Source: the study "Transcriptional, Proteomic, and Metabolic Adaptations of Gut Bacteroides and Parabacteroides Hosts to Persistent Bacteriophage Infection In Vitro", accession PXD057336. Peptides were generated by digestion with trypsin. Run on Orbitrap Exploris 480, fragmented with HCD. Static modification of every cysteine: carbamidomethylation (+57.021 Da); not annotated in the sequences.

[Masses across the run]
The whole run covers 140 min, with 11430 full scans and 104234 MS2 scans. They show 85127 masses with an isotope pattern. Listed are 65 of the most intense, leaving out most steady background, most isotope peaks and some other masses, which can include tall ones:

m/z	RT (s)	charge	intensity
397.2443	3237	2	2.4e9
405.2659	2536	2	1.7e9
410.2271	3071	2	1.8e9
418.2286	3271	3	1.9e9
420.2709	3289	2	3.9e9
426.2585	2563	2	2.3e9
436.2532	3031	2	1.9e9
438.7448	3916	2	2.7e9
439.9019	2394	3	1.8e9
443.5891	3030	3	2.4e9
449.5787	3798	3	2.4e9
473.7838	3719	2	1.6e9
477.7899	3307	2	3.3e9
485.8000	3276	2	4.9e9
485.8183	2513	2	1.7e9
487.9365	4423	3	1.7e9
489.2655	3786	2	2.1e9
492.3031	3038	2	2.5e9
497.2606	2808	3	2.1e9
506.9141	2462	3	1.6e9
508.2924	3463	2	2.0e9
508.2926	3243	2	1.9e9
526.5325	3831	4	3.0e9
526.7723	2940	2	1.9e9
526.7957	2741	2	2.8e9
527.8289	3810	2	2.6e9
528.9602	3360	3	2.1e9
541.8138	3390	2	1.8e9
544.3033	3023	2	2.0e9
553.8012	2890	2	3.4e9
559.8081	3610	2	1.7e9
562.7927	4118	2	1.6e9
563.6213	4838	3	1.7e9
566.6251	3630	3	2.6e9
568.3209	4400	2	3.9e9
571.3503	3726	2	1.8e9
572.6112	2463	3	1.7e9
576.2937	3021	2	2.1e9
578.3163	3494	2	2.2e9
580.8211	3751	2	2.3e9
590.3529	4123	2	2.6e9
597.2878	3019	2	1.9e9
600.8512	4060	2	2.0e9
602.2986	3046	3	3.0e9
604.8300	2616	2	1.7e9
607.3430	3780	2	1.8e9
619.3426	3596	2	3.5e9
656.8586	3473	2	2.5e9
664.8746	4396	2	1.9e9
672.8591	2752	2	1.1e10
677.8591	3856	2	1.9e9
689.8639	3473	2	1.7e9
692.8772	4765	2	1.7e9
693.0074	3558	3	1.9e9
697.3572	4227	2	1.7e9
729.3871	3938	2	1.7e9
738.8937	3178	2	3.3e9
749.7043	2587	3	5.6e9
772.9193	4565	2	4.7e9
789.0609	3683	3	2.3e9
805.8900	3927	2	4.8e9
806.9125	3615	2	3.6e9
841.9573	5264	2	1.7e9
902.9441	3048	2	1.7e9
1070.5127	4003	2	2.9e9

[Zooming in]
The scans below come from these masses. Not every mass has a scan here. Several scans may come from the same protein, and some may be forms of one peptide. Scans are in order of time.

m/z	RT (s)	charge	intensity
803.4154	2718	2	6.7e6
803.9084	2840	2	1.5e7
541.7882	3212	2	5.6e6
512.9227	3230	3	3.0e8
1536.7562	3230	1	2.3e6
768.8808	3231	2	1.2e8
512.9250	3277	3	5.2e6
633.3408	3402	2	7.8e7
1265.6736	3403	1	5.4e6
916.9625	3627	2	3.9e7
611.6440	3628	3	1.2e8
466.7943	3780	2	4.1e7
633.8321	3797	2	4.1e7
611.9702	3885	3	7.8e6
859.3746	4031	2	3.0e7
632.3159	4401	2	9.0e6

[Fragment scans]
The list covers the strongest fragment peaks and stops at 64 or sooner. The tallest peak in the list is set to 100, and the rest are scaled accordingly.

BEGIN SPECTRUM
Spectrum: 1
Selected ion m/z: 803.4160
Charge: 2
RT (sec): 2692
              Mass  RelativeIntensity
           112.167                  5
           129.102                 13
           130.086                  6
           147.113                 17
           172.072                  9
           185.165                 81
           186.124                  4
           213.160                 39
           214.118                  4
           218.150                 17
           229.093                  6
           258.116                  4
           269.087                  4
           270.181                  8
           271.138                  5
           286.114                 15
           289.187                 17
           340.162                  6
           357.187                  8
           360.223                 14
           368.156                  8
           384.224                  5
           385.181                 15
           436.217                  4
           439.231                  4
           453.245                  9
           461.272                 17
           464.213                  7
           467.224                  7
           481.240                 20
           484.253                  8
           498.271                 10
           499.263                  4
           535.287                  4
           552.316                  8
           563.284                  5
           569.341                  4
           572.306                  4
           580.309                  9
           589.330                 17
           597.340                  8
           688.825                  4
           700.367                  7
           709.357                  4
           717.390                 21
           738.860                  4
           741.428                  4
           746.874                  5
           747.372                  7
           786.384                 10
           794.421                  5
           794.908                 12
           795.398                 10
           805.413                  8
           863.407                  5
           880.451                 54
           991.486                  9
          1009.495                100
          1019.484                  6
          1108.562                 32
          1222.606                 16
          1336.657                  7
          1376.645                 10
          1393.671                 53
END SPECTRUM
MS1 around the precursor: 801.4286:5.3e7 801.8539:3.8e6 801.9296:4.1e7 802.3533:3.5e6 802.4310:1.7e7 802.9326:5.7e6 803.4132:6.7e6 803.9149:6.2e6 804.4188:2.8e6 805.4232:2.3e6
Proposed peptide: IVGNNVEYQQTAAAK
Conf.: confident, 99%
Explained peaks: y9 (1009.50); a2 (185.17); y8 (880.45); y13 (1393.67); b2 (213.16); y10 (1108.56); y7 (717.39); b5-NH3 (481.24); y3 (289.19); y1 (147.11); y5 (461.27); y2 (218.15); y6 (589.33); y11 (1222.61); int VGNN (385.18); int GNN (286.11); y4 (360.22); y1-H2O (129.10); p-NH3^2 (794.91); b5 (498.27); y13-NH3 (1376.65); b6-NH3 (580.31); int GN (172.07); y9-H2O (991.49); b6 (597.34); b3 (270.18); y14^2 isotope (747.37); y7-NH3 (700.37); y12 (1336.66); int NN (229.09); y1-NH3 (130.09); b4 (384.22); int VGN (271.14); y14^2 (746.87); y13-NH3^2 (688.83); int NV (214.12); a6 (569.34); int NV-CO (186.12); b7-NH3 (709.36); y6-NH3 (572.31)

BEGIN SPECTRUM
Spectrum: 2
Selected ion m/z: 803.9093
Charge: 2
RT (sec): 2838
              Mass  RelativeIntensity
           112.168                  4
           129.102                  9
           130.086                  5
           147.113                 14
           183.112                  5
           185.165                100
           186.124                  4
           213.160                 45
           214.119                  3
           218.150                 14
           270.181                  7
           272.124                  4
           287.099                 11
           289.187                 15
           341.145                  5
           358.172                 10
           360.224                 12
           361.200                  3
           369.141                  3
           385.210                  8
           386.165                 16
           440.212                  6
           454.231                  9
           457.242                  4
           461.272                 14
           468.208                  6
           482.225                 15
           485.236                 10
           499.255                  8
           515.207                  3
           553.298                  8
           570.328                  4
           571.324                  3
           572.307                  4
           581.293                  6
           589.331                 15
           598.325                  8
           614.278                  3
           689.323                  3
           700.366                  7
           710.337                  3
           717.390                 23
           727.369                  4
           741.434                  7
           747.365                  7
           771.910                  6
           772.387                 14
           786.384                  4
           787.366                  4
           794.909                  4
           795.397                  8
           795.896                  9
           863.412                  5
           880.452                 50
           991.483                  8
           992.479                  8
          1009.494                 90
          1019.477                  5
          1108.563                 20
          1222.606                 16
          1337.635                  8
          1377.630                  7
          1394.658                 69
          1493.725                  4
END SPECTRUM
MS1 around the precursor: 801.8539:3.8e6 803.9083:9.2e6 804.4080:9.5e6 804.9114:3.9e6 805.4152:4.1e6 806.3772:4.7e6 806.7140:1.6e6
Against scan 1, the neutral mass is about 0.99 Da heavier. The peaks in common include scan 1's y4, y5, y6, y7, y8, y9, y10 and y11. Shifted by that mass: that scan's b4 to 385.21, b5 to 499.26, b6 to 598.33, y12 to 1337.64, y13 to 1394.66.
Proposed peptide: IVGN[Deamidated]NVEYQQTAAAK
Conf.: confident, 99%
Explained peaks: a2 (185.17); y9 (1009.49); y13 (1394.66); y8 (880.45); b2 (213.16); y7 (717.39); y10 (1108.56); y11 (1222.61); int VGN[Deamidated]N (386.17); y6 (589.33); b5-NH3 (482.23); y3 (289.19); y5 (461.27); y1 (147.11); y2 (218.15); y4 (360.22); int GN[Deamidated]N (287.10); int QQT (358.17); p-NH3^2 isotope (795.90); y1-H2O (129.10); b5 (499.26); y9-H2O isotope (992.48); p-NH3^2 (795.40); b6 (598.33); b4 (385.21); y9-H2O (991.48); y12 (1337.64); y13-NH3 (1377.63); y14^2 (747.37); b3 (270.18); y7-NH3 (700.37); b6-NH3 (581.29); y1-NH3 (130.09); y6-NH3 (572.31); y14 (1493.73); a6 (570.33); int VGN[Deamidated] (272.12); p-H2O^2 (794.91); b7 (727.37); int NV-CO (186.12); int NV (214.12); y6-H2O (571.32); y13-NH3^2 (689.32); b7-NH3 (710.34)

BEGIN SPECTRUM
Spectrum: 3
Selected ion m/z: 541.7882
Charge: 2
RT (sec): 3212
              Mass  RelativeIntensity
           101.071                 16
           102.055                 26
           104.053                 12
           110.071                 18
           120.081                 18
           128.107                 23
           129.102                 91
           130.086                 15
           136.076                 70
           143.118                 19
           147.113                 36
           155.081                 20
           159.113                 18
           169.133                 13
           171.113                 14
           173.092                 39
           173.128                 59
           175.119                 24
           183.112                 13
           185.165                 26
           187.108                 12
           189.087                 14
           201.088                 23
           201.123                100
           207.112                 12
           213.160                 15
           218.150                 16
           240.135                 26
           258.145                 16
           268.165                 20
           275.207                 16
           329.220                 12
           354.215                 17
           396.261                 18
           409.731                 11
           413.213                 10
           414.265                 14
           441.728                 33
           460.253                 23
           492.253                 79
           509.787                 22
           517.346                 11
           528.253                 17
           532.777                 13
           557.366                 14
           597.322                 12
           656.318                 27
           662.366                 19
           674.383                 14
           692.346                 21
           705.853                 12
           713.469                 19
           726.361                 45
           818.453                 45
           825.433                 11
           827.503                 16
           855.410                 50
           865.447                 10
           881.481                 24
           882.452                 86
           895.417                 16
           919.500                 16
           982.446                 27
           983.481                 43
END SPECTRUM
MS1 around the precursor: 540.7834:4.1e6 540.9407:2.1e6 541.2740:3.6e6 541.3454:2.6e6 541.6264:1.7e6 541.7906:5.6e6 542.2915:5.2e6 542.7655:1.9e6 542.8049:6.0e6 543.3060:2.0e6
Proposed peptide: not identified

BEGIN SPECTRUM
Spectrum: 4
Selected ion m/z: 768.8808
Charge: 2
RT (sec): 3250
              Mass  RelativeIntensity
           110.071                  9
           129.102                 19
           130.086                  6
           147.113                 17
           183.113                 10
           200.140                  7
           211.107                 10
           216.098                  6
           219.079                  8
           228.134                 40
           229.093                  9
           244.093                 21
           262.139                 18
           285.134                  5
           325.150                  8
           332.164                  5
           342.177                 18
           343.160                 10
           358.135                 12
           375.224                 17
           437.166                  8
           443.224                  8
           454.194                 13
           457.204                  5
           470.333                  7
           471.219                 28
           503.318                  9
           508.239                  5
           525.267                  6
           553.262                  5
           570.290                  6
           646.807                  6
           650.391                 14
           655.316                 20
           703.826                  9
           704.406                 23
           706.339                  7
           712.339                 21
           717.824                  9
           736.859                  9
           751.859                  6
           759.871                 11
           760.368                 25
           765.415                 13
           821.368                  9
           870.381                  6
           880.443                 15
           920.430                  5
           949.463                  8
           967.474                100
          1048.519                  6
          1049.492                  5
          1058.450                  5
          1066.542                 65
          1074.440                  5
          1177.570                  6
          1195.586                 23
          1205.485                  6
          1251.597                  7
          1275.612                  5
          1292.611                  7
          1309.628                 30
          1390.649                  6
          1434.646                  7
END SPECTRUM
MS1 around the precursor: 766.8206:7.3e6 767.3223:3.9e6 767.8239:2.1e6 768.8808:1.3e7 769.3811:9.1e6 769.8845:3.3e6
Proposed peptide: LNNEVSDDFKLDK
Conf.: confident, 99%
Explained peaks: y8 (967.47); y9 (1066.54); b2 (228.13); y11 (1309.63); b4 (471.22); p-NH3^2 (760.37); y10 (1195.59); int NE (244.09); y12^2 (712.34); y11^2 (655.32); y1-H2O (129.10); y2 (262.14); b3 (342.18); y1 (147.11); y3 (375.22); y7 (880.44); y5 (650.39); y6 (765.42); b4-NH3 (454.19); int NNE (358.14); p-H2O^2 (759.87); int NEV (343.16); b2-NH3 (211.11); int NN (229.09); y4 (503.32); y12-NH3^2 (703.83); b3-NH3 (325.15); y8-H2O (949.46); a4 (443.22); y11-NH3 (1292.61); a2 (200.14); b12 (1390.65); b5 (570.29); y10-H2O (1177.57); y9-NH3^2 (525.27); int NE-CO (216.10); y1-NH3 (130.09); y11-NH3^2 (646.81); int NNEV (457.20); b11 (1275.61); b5-NH3 (553.26)

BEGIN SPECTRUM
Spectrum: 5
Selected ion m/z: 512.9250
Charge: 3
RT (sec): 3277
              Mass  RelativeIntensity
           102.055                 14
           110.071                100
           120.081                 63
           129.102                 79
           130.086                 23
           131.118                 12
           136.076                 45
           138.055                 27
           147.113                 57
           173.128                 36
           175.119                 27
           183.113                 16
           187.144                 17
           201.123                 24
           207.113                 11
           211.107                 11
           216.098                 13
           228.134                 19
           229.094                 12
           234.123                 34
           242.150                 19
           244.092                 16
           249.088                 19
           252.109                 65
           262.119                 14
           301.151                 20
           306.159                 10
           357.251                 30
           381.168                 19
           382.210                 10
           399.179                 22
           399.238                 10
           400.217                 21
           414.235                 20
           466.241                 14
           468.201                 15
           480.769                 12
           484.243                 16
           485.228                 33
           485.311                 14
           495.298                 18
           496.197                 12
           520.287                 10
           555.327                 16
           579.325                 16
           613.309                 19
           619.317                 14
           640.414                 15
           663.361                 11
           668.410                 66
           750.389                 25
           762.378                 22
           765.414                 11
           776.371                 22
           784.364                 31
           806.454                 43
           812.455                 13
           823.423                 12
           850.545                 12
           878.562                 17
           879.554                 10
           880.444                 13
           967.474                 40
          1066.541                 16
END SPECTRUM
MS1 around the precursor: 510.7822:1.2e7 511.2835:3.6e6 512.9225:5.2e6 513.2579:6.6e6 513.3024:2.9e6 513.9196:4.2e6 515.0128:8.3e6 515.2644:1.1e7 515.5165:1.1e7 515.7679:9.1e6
Same neutral mass as scan 4, in a different charge state and at about the same time. The peaks in common include scan 4's b2, y1, y6, y7, y8 and y9.
Proposed peptide: LNNEVSDDFKLDK
Conf.: confident, 99%
Explained peaks: y1-H2O (129.10); imm. F (120.08); y1 (147.11); y8 (967.47); y1-NH3 (130.09); b2 (228.13); y9 (1066.54); y8^2 (484.24); y4-H2O (485.31); imm. E (102.06); y7 (880.44); y6 (765.41); b2-NH3 (211.11)

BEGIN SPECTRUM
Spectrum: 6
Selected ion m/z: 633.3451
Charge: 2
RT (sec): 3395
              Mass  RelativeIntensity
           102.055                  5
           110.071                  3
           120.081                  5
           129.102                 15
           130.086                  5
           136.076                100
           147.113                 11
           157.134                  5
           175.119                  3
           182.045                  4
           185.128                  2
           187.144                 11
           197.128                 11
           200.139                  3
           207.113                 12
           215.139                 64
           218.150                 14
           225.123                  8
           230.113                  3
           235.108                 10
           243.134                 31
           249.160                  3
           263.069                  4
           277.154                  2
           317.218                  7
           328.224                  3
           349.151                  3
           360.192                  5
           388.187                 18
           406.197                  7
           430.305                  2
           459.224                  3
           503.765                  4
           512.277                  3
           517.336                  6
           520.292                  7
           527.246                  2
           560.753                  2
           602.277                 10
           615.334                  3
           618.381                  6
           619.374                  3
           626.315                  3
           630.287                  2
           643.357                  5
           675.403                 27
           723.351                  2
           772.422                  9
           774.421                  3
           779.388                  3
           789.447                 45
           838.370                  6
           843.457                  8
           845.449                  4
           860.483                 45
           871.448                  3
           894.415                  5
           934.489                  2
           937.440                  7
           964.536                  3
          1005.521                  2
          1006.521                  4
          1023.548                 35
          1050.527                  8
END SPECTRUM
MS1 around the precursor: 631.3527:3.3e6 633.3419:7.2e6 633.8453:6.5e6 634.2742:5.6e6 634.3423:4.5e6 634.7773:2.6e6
Proposed peptide: ELYANGTSLVAK
Conf.: fairly confident, 90%
Explained peaks: imm. Y (136.08); a2 (215.14); y9 (860.48); y8 (789.45); y10 (1023.55); b2 (243.13); y7 (675.40); b3-H2O (388.19); y1-H2O (129.10); y2 (218.15); int YA-CO (207.11); y1 (147.11); int YA (235.11); y8-NH3 (772.42); y9-NH3 (843.46); b2-H2O (225.12); y3 (317.22); b3 (406.20); y5 (517.34); y6 (618.38); a1 (102.06); y1-NH3 (130.09); y10-NH3^2 (503.77); y10-NH3 (1006.52); int LY-CO (249.16); int YAN (349.15); b4-H2O (459.22); y10^2 (512.28); y2-H2O (200.14); int LY (277.15); y4 (430.31); b6-H2O (630.29)
Probably co-isolated: TIIVDSTVTCR/2 at m/z 632.83, with y1 (175.12); b3 (328.22); y7 (838.37); y8 (937.44); y9 (1050.53)

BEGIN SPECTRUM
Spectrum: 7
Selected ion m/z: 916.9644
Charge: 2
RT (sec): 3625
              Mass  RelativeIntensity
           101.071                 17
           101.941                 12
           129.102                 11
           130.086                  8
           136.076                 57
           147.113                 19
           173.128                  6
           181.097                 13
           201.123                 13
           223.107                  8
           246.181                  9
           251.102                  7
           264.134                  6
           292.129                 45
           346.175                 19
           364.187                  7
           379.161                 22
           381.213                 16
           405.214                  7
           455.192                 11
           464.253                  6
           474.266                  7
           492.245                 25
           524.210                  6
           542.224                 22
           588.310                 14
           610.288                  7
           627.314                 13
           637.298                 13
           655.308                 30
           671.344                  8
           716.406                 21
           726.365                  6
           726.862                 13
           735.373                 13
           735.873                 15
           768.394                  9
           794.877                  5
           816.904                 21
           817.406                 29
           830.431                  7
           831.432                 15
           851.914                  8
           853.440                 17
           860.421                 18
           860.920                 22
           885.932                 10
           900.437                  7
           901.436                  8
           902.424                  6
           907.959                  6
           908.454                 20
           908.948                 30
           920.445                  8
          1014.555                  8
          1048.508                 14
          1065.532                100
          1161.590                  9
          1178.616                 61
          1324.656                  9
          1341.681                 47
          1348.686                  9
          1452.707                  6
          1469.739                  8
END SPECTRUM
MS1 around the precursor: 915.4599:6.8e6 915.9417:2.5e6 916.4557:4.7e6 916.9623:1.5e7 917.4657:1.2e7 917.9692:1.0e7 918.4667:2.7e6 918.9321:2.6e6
Proposed peptide: ISYQYIFSDKNNNVK
Conf.: confident, 99%
Explained peaks: y9 (1065.53); y10 (1178.62); imm. Y (136.08); y11 (1341.68); int YQ (292.13); b5 (655.31); p-NH3^2 isotope (908.95); y13^2 isotope (817.41); b4 (492.25); int SYQ (379.16); y14^2 isotope (860.92); int SYQY (542.22); y13^2 (816.90); y6 (716.41); p-NH3^2 (908.45); y1 (147.11); b3-H2O (346.18); y14^2 (860.42); imm. Q (101.07); y7 (831.43); y12^2 isotope (735.87); y5 (588.31); y9-NH3 (1048.51); a5 (627.31); y12-NH3^2 (726.86); y12^2 (735.37); b2 (201.12); b5-H2O (637.30); int YQY (455.19); y1-H2O (129.10); b6 (768.39); y10-NH3 (1161.59); y11-NH3 (1324.66); y2 (246.18); y12 (1469.74); y11^2 (671.34); y1-NH3 (130.09); int SY-CO (223.11); y8-NH3 (901.44); y14-NH3^2 (851.91); int QYI (405.21); int SY (251.10); b3 (364.19); y4 (474.27); y12-NH3 (1452.71); a2 (173.13); p-H2O^2 (907.96); int YQ-CO (264.13); a4 (464.25); y12-H2O^2 (726.37)

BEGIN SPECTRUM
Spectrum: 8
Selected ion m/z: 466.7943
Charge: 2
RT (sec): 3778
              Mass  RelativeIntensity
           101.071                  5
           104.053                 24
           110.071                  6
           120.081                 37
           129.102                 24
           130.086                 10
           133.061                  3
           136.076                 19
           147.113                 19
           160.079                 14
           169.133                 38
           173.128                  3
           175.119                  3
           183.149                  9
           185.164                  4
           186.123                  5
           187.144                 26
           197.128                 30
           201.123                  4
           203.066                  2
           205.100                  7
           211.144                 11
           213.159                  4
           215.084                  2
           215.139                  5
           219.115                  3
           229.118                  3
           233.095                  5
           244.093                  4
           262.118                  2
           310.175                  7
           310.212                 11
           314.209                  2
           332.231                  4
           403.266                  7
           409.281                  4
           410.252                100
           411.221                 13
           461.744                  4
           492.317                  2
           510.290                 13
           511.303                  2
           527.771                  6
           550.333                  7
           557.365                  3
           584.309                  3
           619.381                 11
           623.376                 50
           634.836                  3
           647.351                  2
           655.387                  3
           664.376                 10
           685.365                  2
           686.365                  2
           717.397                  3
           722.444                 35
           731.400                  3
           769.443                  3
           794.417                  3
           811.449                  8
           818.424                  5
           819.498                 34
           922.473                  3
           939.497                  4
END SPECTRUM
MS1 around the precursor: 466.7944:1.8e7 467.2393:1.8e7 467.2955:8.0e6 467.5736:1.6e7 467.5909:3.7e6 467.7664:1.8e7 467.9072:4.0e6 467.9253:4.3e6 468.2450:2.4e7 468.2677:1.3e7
Proposed peptide: IPVIVTYK
Conf.: confident, 99%
Explained peaks: y7^2 (410.25); y5 (623.38); int PV-CO (169.13); y6 (722.44); y7 (819.50); int PV (197.13); y1-H2O (129.10); imm. Y (136.08); y1 (147.11); y4 (510.29); y3 (411.22); b3 (310.21); b2 (211.14); y1-NH3 (130.09); a2 (183.15); y2 (310.18); int VT (201.12); int PVIV (409.28); int VI (213.16); int VI-CO (185.16); int VT-CO (173.13); int IVT (314.21)
Probably co-isolated: MTIDQFNFAGKK/3 at m/z 467.24, with b2 (233.10); y3 (332.23); y4 (403.27); y5 (550.33); y6 (664.38); y7 (811.45)

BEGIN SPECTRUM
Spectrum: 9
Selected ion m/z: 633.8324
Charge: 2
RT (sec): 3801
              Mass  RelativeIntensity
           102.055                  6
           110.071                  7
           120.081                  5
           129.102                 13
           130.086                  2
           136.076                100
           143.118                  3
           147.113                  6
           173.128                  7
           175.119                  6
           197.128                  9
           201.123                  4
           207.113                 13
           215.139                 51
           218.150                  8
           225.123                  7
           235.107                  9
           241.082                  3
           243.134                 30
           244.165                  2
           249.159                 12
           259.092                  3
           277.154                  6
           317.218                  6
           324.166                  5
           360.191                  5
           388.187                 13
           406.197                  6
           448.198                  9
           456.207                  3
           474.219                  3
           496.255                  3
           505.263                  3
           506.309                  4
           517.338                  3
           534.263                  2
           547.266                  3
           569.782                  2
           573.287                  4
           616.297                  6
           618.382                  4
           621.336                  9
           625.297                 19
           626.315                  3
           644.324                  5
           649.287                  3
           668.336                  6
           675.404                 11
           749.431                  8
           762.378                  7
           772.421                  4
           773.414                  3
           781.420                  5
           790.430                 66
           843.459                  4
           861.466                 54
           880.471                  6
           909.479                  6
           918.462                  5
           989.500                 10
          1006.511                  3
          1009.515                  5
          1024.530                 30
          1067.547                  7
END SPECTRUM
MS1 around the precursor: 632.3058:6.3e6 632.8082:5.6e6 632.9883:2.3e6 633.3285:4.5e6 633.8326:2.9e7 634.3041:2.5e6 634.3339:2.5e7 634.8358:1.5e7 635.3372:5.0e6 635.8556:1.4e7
Against scan 6, the neutral mass is about 0.97 Da heavier. Shared peaks include that scan's b2, b3, y1, y2, y3, y5, y6 and y7. Shifted by that mass: that scan's y8 to 790.43, y9 to 861.47, y10 to 1024.53.
Proposed peptide: ELYAN[Deamidated]GTSLVAK
Conf.: confident, 99%
Explained peaks: imm. Y (136.08); y8 (790.43); y9 (861.47); a2 (215.14); b2 (243.13); y10 (1024.53); y1-H2O (129.10); b3-H2O (388.19); int YA-CO (207.11); int LY-CO (249.16); y7 (675.40); int YA (235.11); y2 (218.15); b2-H2O (225.12); b3 (406.20); a1 (102.06); y3 (317.22); y1 (147.11); int LY (277.15); y9-H2O (843.46); y6 (618.38); y8-H2O (772.42); y2-NH3 (201.12); b6 (649.29); y5 (517.34); y10-H2O (1006.51); y1-NH3 (130.09)

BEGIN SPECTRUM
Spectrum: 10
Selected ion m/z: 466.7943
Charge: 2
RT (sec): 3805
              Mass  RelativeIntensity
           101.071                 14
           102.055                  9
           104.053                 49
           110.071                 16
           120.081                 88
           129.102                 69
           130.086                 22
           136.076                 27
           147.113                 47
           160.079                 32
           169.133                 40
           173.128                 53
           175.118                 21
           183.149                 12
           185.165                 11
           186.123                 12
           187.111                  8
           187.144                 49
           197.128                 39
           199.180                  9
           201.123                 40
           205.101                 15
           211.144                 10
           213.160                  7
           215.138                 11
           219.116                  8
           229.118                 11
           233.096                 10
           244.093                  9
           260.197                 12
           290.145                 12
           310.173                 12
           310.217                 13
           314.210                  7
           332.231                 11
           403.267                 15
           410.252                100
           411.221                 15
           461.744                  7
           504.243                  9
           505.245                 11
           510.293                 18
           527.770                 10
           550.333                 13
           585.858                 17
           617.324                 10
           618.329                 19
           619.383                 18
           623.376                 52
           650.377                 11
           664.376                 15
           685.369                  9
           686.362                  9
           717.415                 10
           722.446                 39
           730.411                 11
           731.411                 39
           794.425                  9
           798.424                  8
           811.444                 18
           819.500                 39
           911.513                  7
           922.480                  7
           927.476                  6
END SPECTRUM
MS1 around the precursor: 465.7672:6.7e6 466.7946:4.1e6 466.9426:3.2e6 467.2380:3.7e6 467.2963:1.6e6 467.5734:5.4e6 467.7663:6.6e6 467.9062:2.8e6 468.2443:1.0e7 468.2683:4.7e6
The same precursor as scan 8 and at about the same time. Recurring here: scan 8's y1, y2, y3, y4, y5, y6, y7 and y7^2.
Proposed peptide: IPVIVTYK
Conf.: confident, 99%
Explained peaks: y7^2 (410.25); y1-H2O (129.10); y5 (623.38); y1 (147.11); y6 (722.45); y7 (819.50); imm. Y (136.08); y1-NH3 (130.09); y4 (510.29); y3 (411.22); b3 (310.22); a2 (183.15); y2 (310.17); b2 (211.14); int IVT (314.21)
Probably co-isolated: MTIDQFNFAGKK/3 at m/z 467.24, with b2 (233.10); y3 (332.23); y4 (403.27); y5 (550.33); y6 (664.38); y7 (811.44)

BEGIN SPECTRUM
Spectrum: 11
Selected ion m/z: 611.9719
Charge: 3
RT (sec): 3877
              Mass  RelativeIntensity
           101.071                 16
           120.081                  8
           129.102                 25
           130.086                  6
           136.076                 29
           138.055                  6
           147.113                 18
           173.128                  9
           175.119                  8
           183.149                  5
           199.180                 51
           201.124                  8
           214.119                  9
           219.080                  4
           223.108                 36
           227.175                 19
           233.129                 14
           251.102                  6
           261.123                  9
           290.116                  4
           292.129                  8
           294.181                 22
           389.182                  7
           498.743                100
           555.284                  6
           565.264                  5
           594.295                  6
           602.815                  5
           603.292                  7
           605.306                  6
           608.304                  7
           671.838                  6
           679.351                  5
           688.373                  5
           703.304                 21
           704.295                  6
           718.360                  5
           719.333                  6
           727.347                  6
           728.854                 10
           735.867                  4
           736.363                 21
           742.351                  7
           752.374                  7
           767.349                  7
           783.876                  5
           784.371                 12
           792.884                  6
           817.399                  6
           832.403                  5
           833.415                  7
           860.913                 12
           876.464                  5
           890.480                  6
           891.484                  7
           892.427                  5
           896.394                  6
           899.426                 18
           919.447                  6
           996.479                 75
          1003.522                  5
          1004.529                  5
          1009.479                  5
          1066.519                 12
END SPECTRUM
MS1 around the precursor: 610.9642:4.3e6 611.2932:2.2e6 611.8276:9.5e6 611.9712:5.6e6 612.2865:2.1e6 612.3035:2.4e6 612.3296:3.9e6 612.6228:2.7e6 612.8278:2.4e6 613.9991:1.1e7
Proposed peptide: ISYQYIFSDKN[Deamidated]NNVK
Conf.: tentative, 40%
Close rivals: ISYQYIFSDKNN[Deamidated]NVK, doubtful, 35%; ISYQYIFSDKNNN[Deamidated]VK, doubtful, 25%
Explained peaks (first sequence): imm. Y (136.08); y1-H2O (129.10); y1 (147.11); imm. Q (101.07); y9 (1066.52); y14^2 (860.91); a2 (173.13); imm. F (120.08); b2 (201.12); y13^2 (817.40); y12-NH3^2 (727.35); y11^2 (671.84); y1-NH3 (130.09); y8 (919.45); y12^2 (735.87)

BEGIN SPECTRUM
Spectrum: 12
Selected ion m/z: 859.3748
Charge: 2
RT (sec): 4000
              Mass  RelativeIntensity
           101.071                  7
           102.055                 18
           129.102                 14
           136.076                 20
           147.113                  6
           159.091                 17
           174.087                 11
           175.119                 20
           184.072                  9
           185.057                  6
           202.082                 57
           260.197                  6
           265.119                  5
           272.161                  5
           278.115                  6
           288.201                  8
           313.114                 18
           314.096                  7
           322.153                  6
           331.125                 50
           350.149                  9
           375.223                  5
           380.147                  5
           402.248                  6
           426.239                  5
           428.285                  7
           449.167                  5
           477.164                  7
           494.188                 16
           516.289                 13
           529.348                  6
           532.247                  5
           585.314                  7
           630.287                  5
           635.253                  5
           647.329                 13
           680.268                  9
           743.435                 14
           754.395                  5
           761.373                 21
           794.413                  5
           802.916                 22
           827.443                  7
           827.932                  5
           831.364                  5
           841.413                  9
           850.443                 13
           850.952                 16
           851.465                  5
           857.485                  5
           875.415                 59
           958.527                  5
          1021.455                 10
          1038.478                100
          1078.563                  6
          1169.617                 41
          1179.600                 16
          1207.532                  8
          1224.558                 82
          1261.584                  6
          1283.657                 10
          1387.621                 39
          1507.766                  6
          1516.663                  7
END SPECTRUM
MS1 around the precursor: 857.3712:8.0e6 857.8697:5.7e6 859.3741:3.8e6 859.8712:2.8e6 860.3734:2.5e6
Proposed peptide: NSEYWYNNMNNIR
Conf.: confident, 99%
Explained peaks: y8 (1038.48); y9 (1224.56); y7 (875.42); b2 (202.08); b3 (331.13); y10 (1387.62); y6 (761.37); imm. Y (136.08); y1 (175.12); imm. E (102.06); b3-H2O (313.11); imm. W (159.09); b4 (494.19); y4 (516.29); y5 (647.33); a2 (174.09); y8-NH3 (1021.46); int YW (350.15); b5 (680.27); b2-H2O (184.07); y2 (288.20); y9-NH3 (1207.53); b4-NH3 (477.16); y11 (1516.66); b3-NH3 (314.10); int YW-CO (322.15); y3 (402.25); b2-NH3 (185.06); int YN (278.12); int SEY (380.15)
Probably co-isolated: IGTYNPNTNPATVDLK/2 at m/z 859.44, with y1 (147.11); y2 (260.20); b3 (272.16); y3 (375.22); y7 (743.44); y11 (1169.62); y12 (1283.66)

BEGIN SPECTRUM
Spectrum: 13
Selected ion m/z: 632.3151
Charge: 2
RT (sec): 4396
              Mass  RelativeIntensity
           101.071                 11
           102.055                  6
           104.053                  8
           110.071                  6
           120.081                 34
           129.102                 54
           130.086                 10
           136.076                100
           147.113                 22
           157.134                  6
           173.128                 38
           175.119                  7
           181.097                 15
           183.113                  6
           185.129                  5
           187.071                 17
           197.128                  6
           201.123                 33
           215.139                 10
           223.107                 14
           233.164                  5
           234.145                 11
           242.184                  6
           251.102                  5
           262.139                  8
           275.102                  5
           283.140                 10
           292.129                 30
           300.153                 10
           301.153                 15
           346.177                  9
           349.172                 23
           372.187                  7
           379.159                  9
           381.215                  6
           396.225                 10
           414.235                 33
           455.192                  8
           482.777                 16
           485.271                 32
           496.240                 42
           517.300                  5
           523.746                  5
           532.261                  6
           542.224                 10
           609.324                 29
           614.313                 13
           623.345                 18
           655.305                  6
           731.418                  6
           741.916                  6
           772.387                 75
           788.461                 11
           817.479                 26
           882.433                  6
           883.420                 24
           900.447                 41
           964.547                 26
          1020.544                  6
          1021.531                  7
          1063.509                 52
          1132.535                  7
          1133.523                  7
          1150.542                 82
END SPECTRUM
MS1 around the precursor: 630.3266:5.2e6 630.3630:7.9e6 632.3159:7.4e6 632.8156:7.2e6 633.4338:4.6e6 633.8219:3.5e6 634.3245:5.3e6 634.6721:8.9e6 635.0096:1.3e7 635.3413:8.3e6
Against scan 7, the neutral mass is about 569.30 Da lighter. The peaks in common include scan 7's b2, b5 and y1. Shifted by that mass: that scan's y7 to 262.14 (y2 here), y9 to 496.24 (y4 here), y10 to 609.32 (y5 here), y11 to 772.39 (y6 here), y12 to 900.45 (y7 here).
Proposed peptide: ISYQYIFSDK
Conf.: confident, 99%
Explained peaks: imm. Y (136.08); y9 (1150.54); y6 (772.39); y1-H2O (129.10); y8 (1063.51); y4 (496.24); y7 (900.45); a2 (173.13); imm. F (120.08); b2 (201.12); int YQ (292.13); y5 (609.32); y7-NH3 (883.42); y3 (349.17); y1 (147.11); int SY-CO (223.11); imm. Q (101.07); y1-NH3 (130.09); int SYQY (542.22); b3-H2O (346.18); int SYQ (379.16); y2 (262.14); int YQY (455.19); y9-NH3 (1133.52); y9-H2O (1132.54); b5 (655.31); y7-H2O (882.43); y8^2 (532.26); b2-H2O (183.11); int SY (251.10); y8-NH3^2 (523.75)

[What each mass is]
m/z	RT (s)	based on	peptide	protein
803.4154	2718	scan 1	IVGNNVEYQQTAAAK	DUF4988 domain-containing protein (A0A412P9Z9)
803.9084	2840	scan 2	IVGN[Deamidated]NVEYQQTAAAK	DUF4988 domain-containing protein (A0A412P9Z9)
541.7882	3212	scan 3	unassigned	-
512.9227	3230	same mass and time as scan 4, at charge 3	LNNEVSDDFKLDK	DUF4988 domain-containing protein (A0A412P9Z9)
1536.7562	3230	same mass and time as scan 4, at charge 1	LNNEVSDDFKLDK	DUF4988 domain-containing protein (A0A412P9Z9)
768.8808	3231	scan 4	LNNEVSDDFKLDK	DUF4988 domain-containing protein (A0A412P9Z9)
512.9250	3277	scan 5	LNNEVSDDFKLDK	DUF4988 domain-containing protein (A0A412P9Z9)
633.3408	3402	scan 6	ELYANGTSLVAK	DUF4988 domain-containing protein (A0A412P9Z9)
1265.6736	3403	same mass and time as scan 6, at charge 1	ELYANGTSLVAK	DUF4988 domain-containing protein (A0A412P9Z9)
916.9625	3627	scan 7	ISYQYIFSDKNNNVK	DUF4988 domain-containing protein (A0A412P9Z9)
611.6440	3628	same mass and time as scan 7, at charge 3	ISYQYIFSDKNNNVK	DUF4988 domain-containing protein (A0A412P9Z9)
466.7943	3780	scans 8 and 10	IPVIVTYK	DUF4988 domain-containing protein (A0A412P9Z9)
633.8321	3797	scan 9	ELYAN[Deamidated]GTSLVAK	DUF4988 domain-containing protein (A0A412P9Z9)
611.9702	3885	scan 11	ISYQYIFSDKN[Deamidated]NNVK (site uncertain)	DUF4988 domain-containing protein (A0A412P9Z9)
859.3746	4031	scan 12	NSEYWYNNMNNIR	DUF4988 domain-containing protein (A0A412P9Z9)
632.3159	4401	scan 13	ISYQYIFSDK	DUF4988 domain-containing protein (A0A412P9Z9)

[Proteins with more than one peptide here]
- Scans 1, 2, 4, 5, 6, 7, 8, 9, 10, 11, 12 and 13: 7 peptides of DUF4988 domain-containing protein (DWX27_08200, A0A412P9Z9, Bacteroides intestinalis). These scans cover residues 657-669, 701-728, 747-773 and 938-945 of its 963 residues.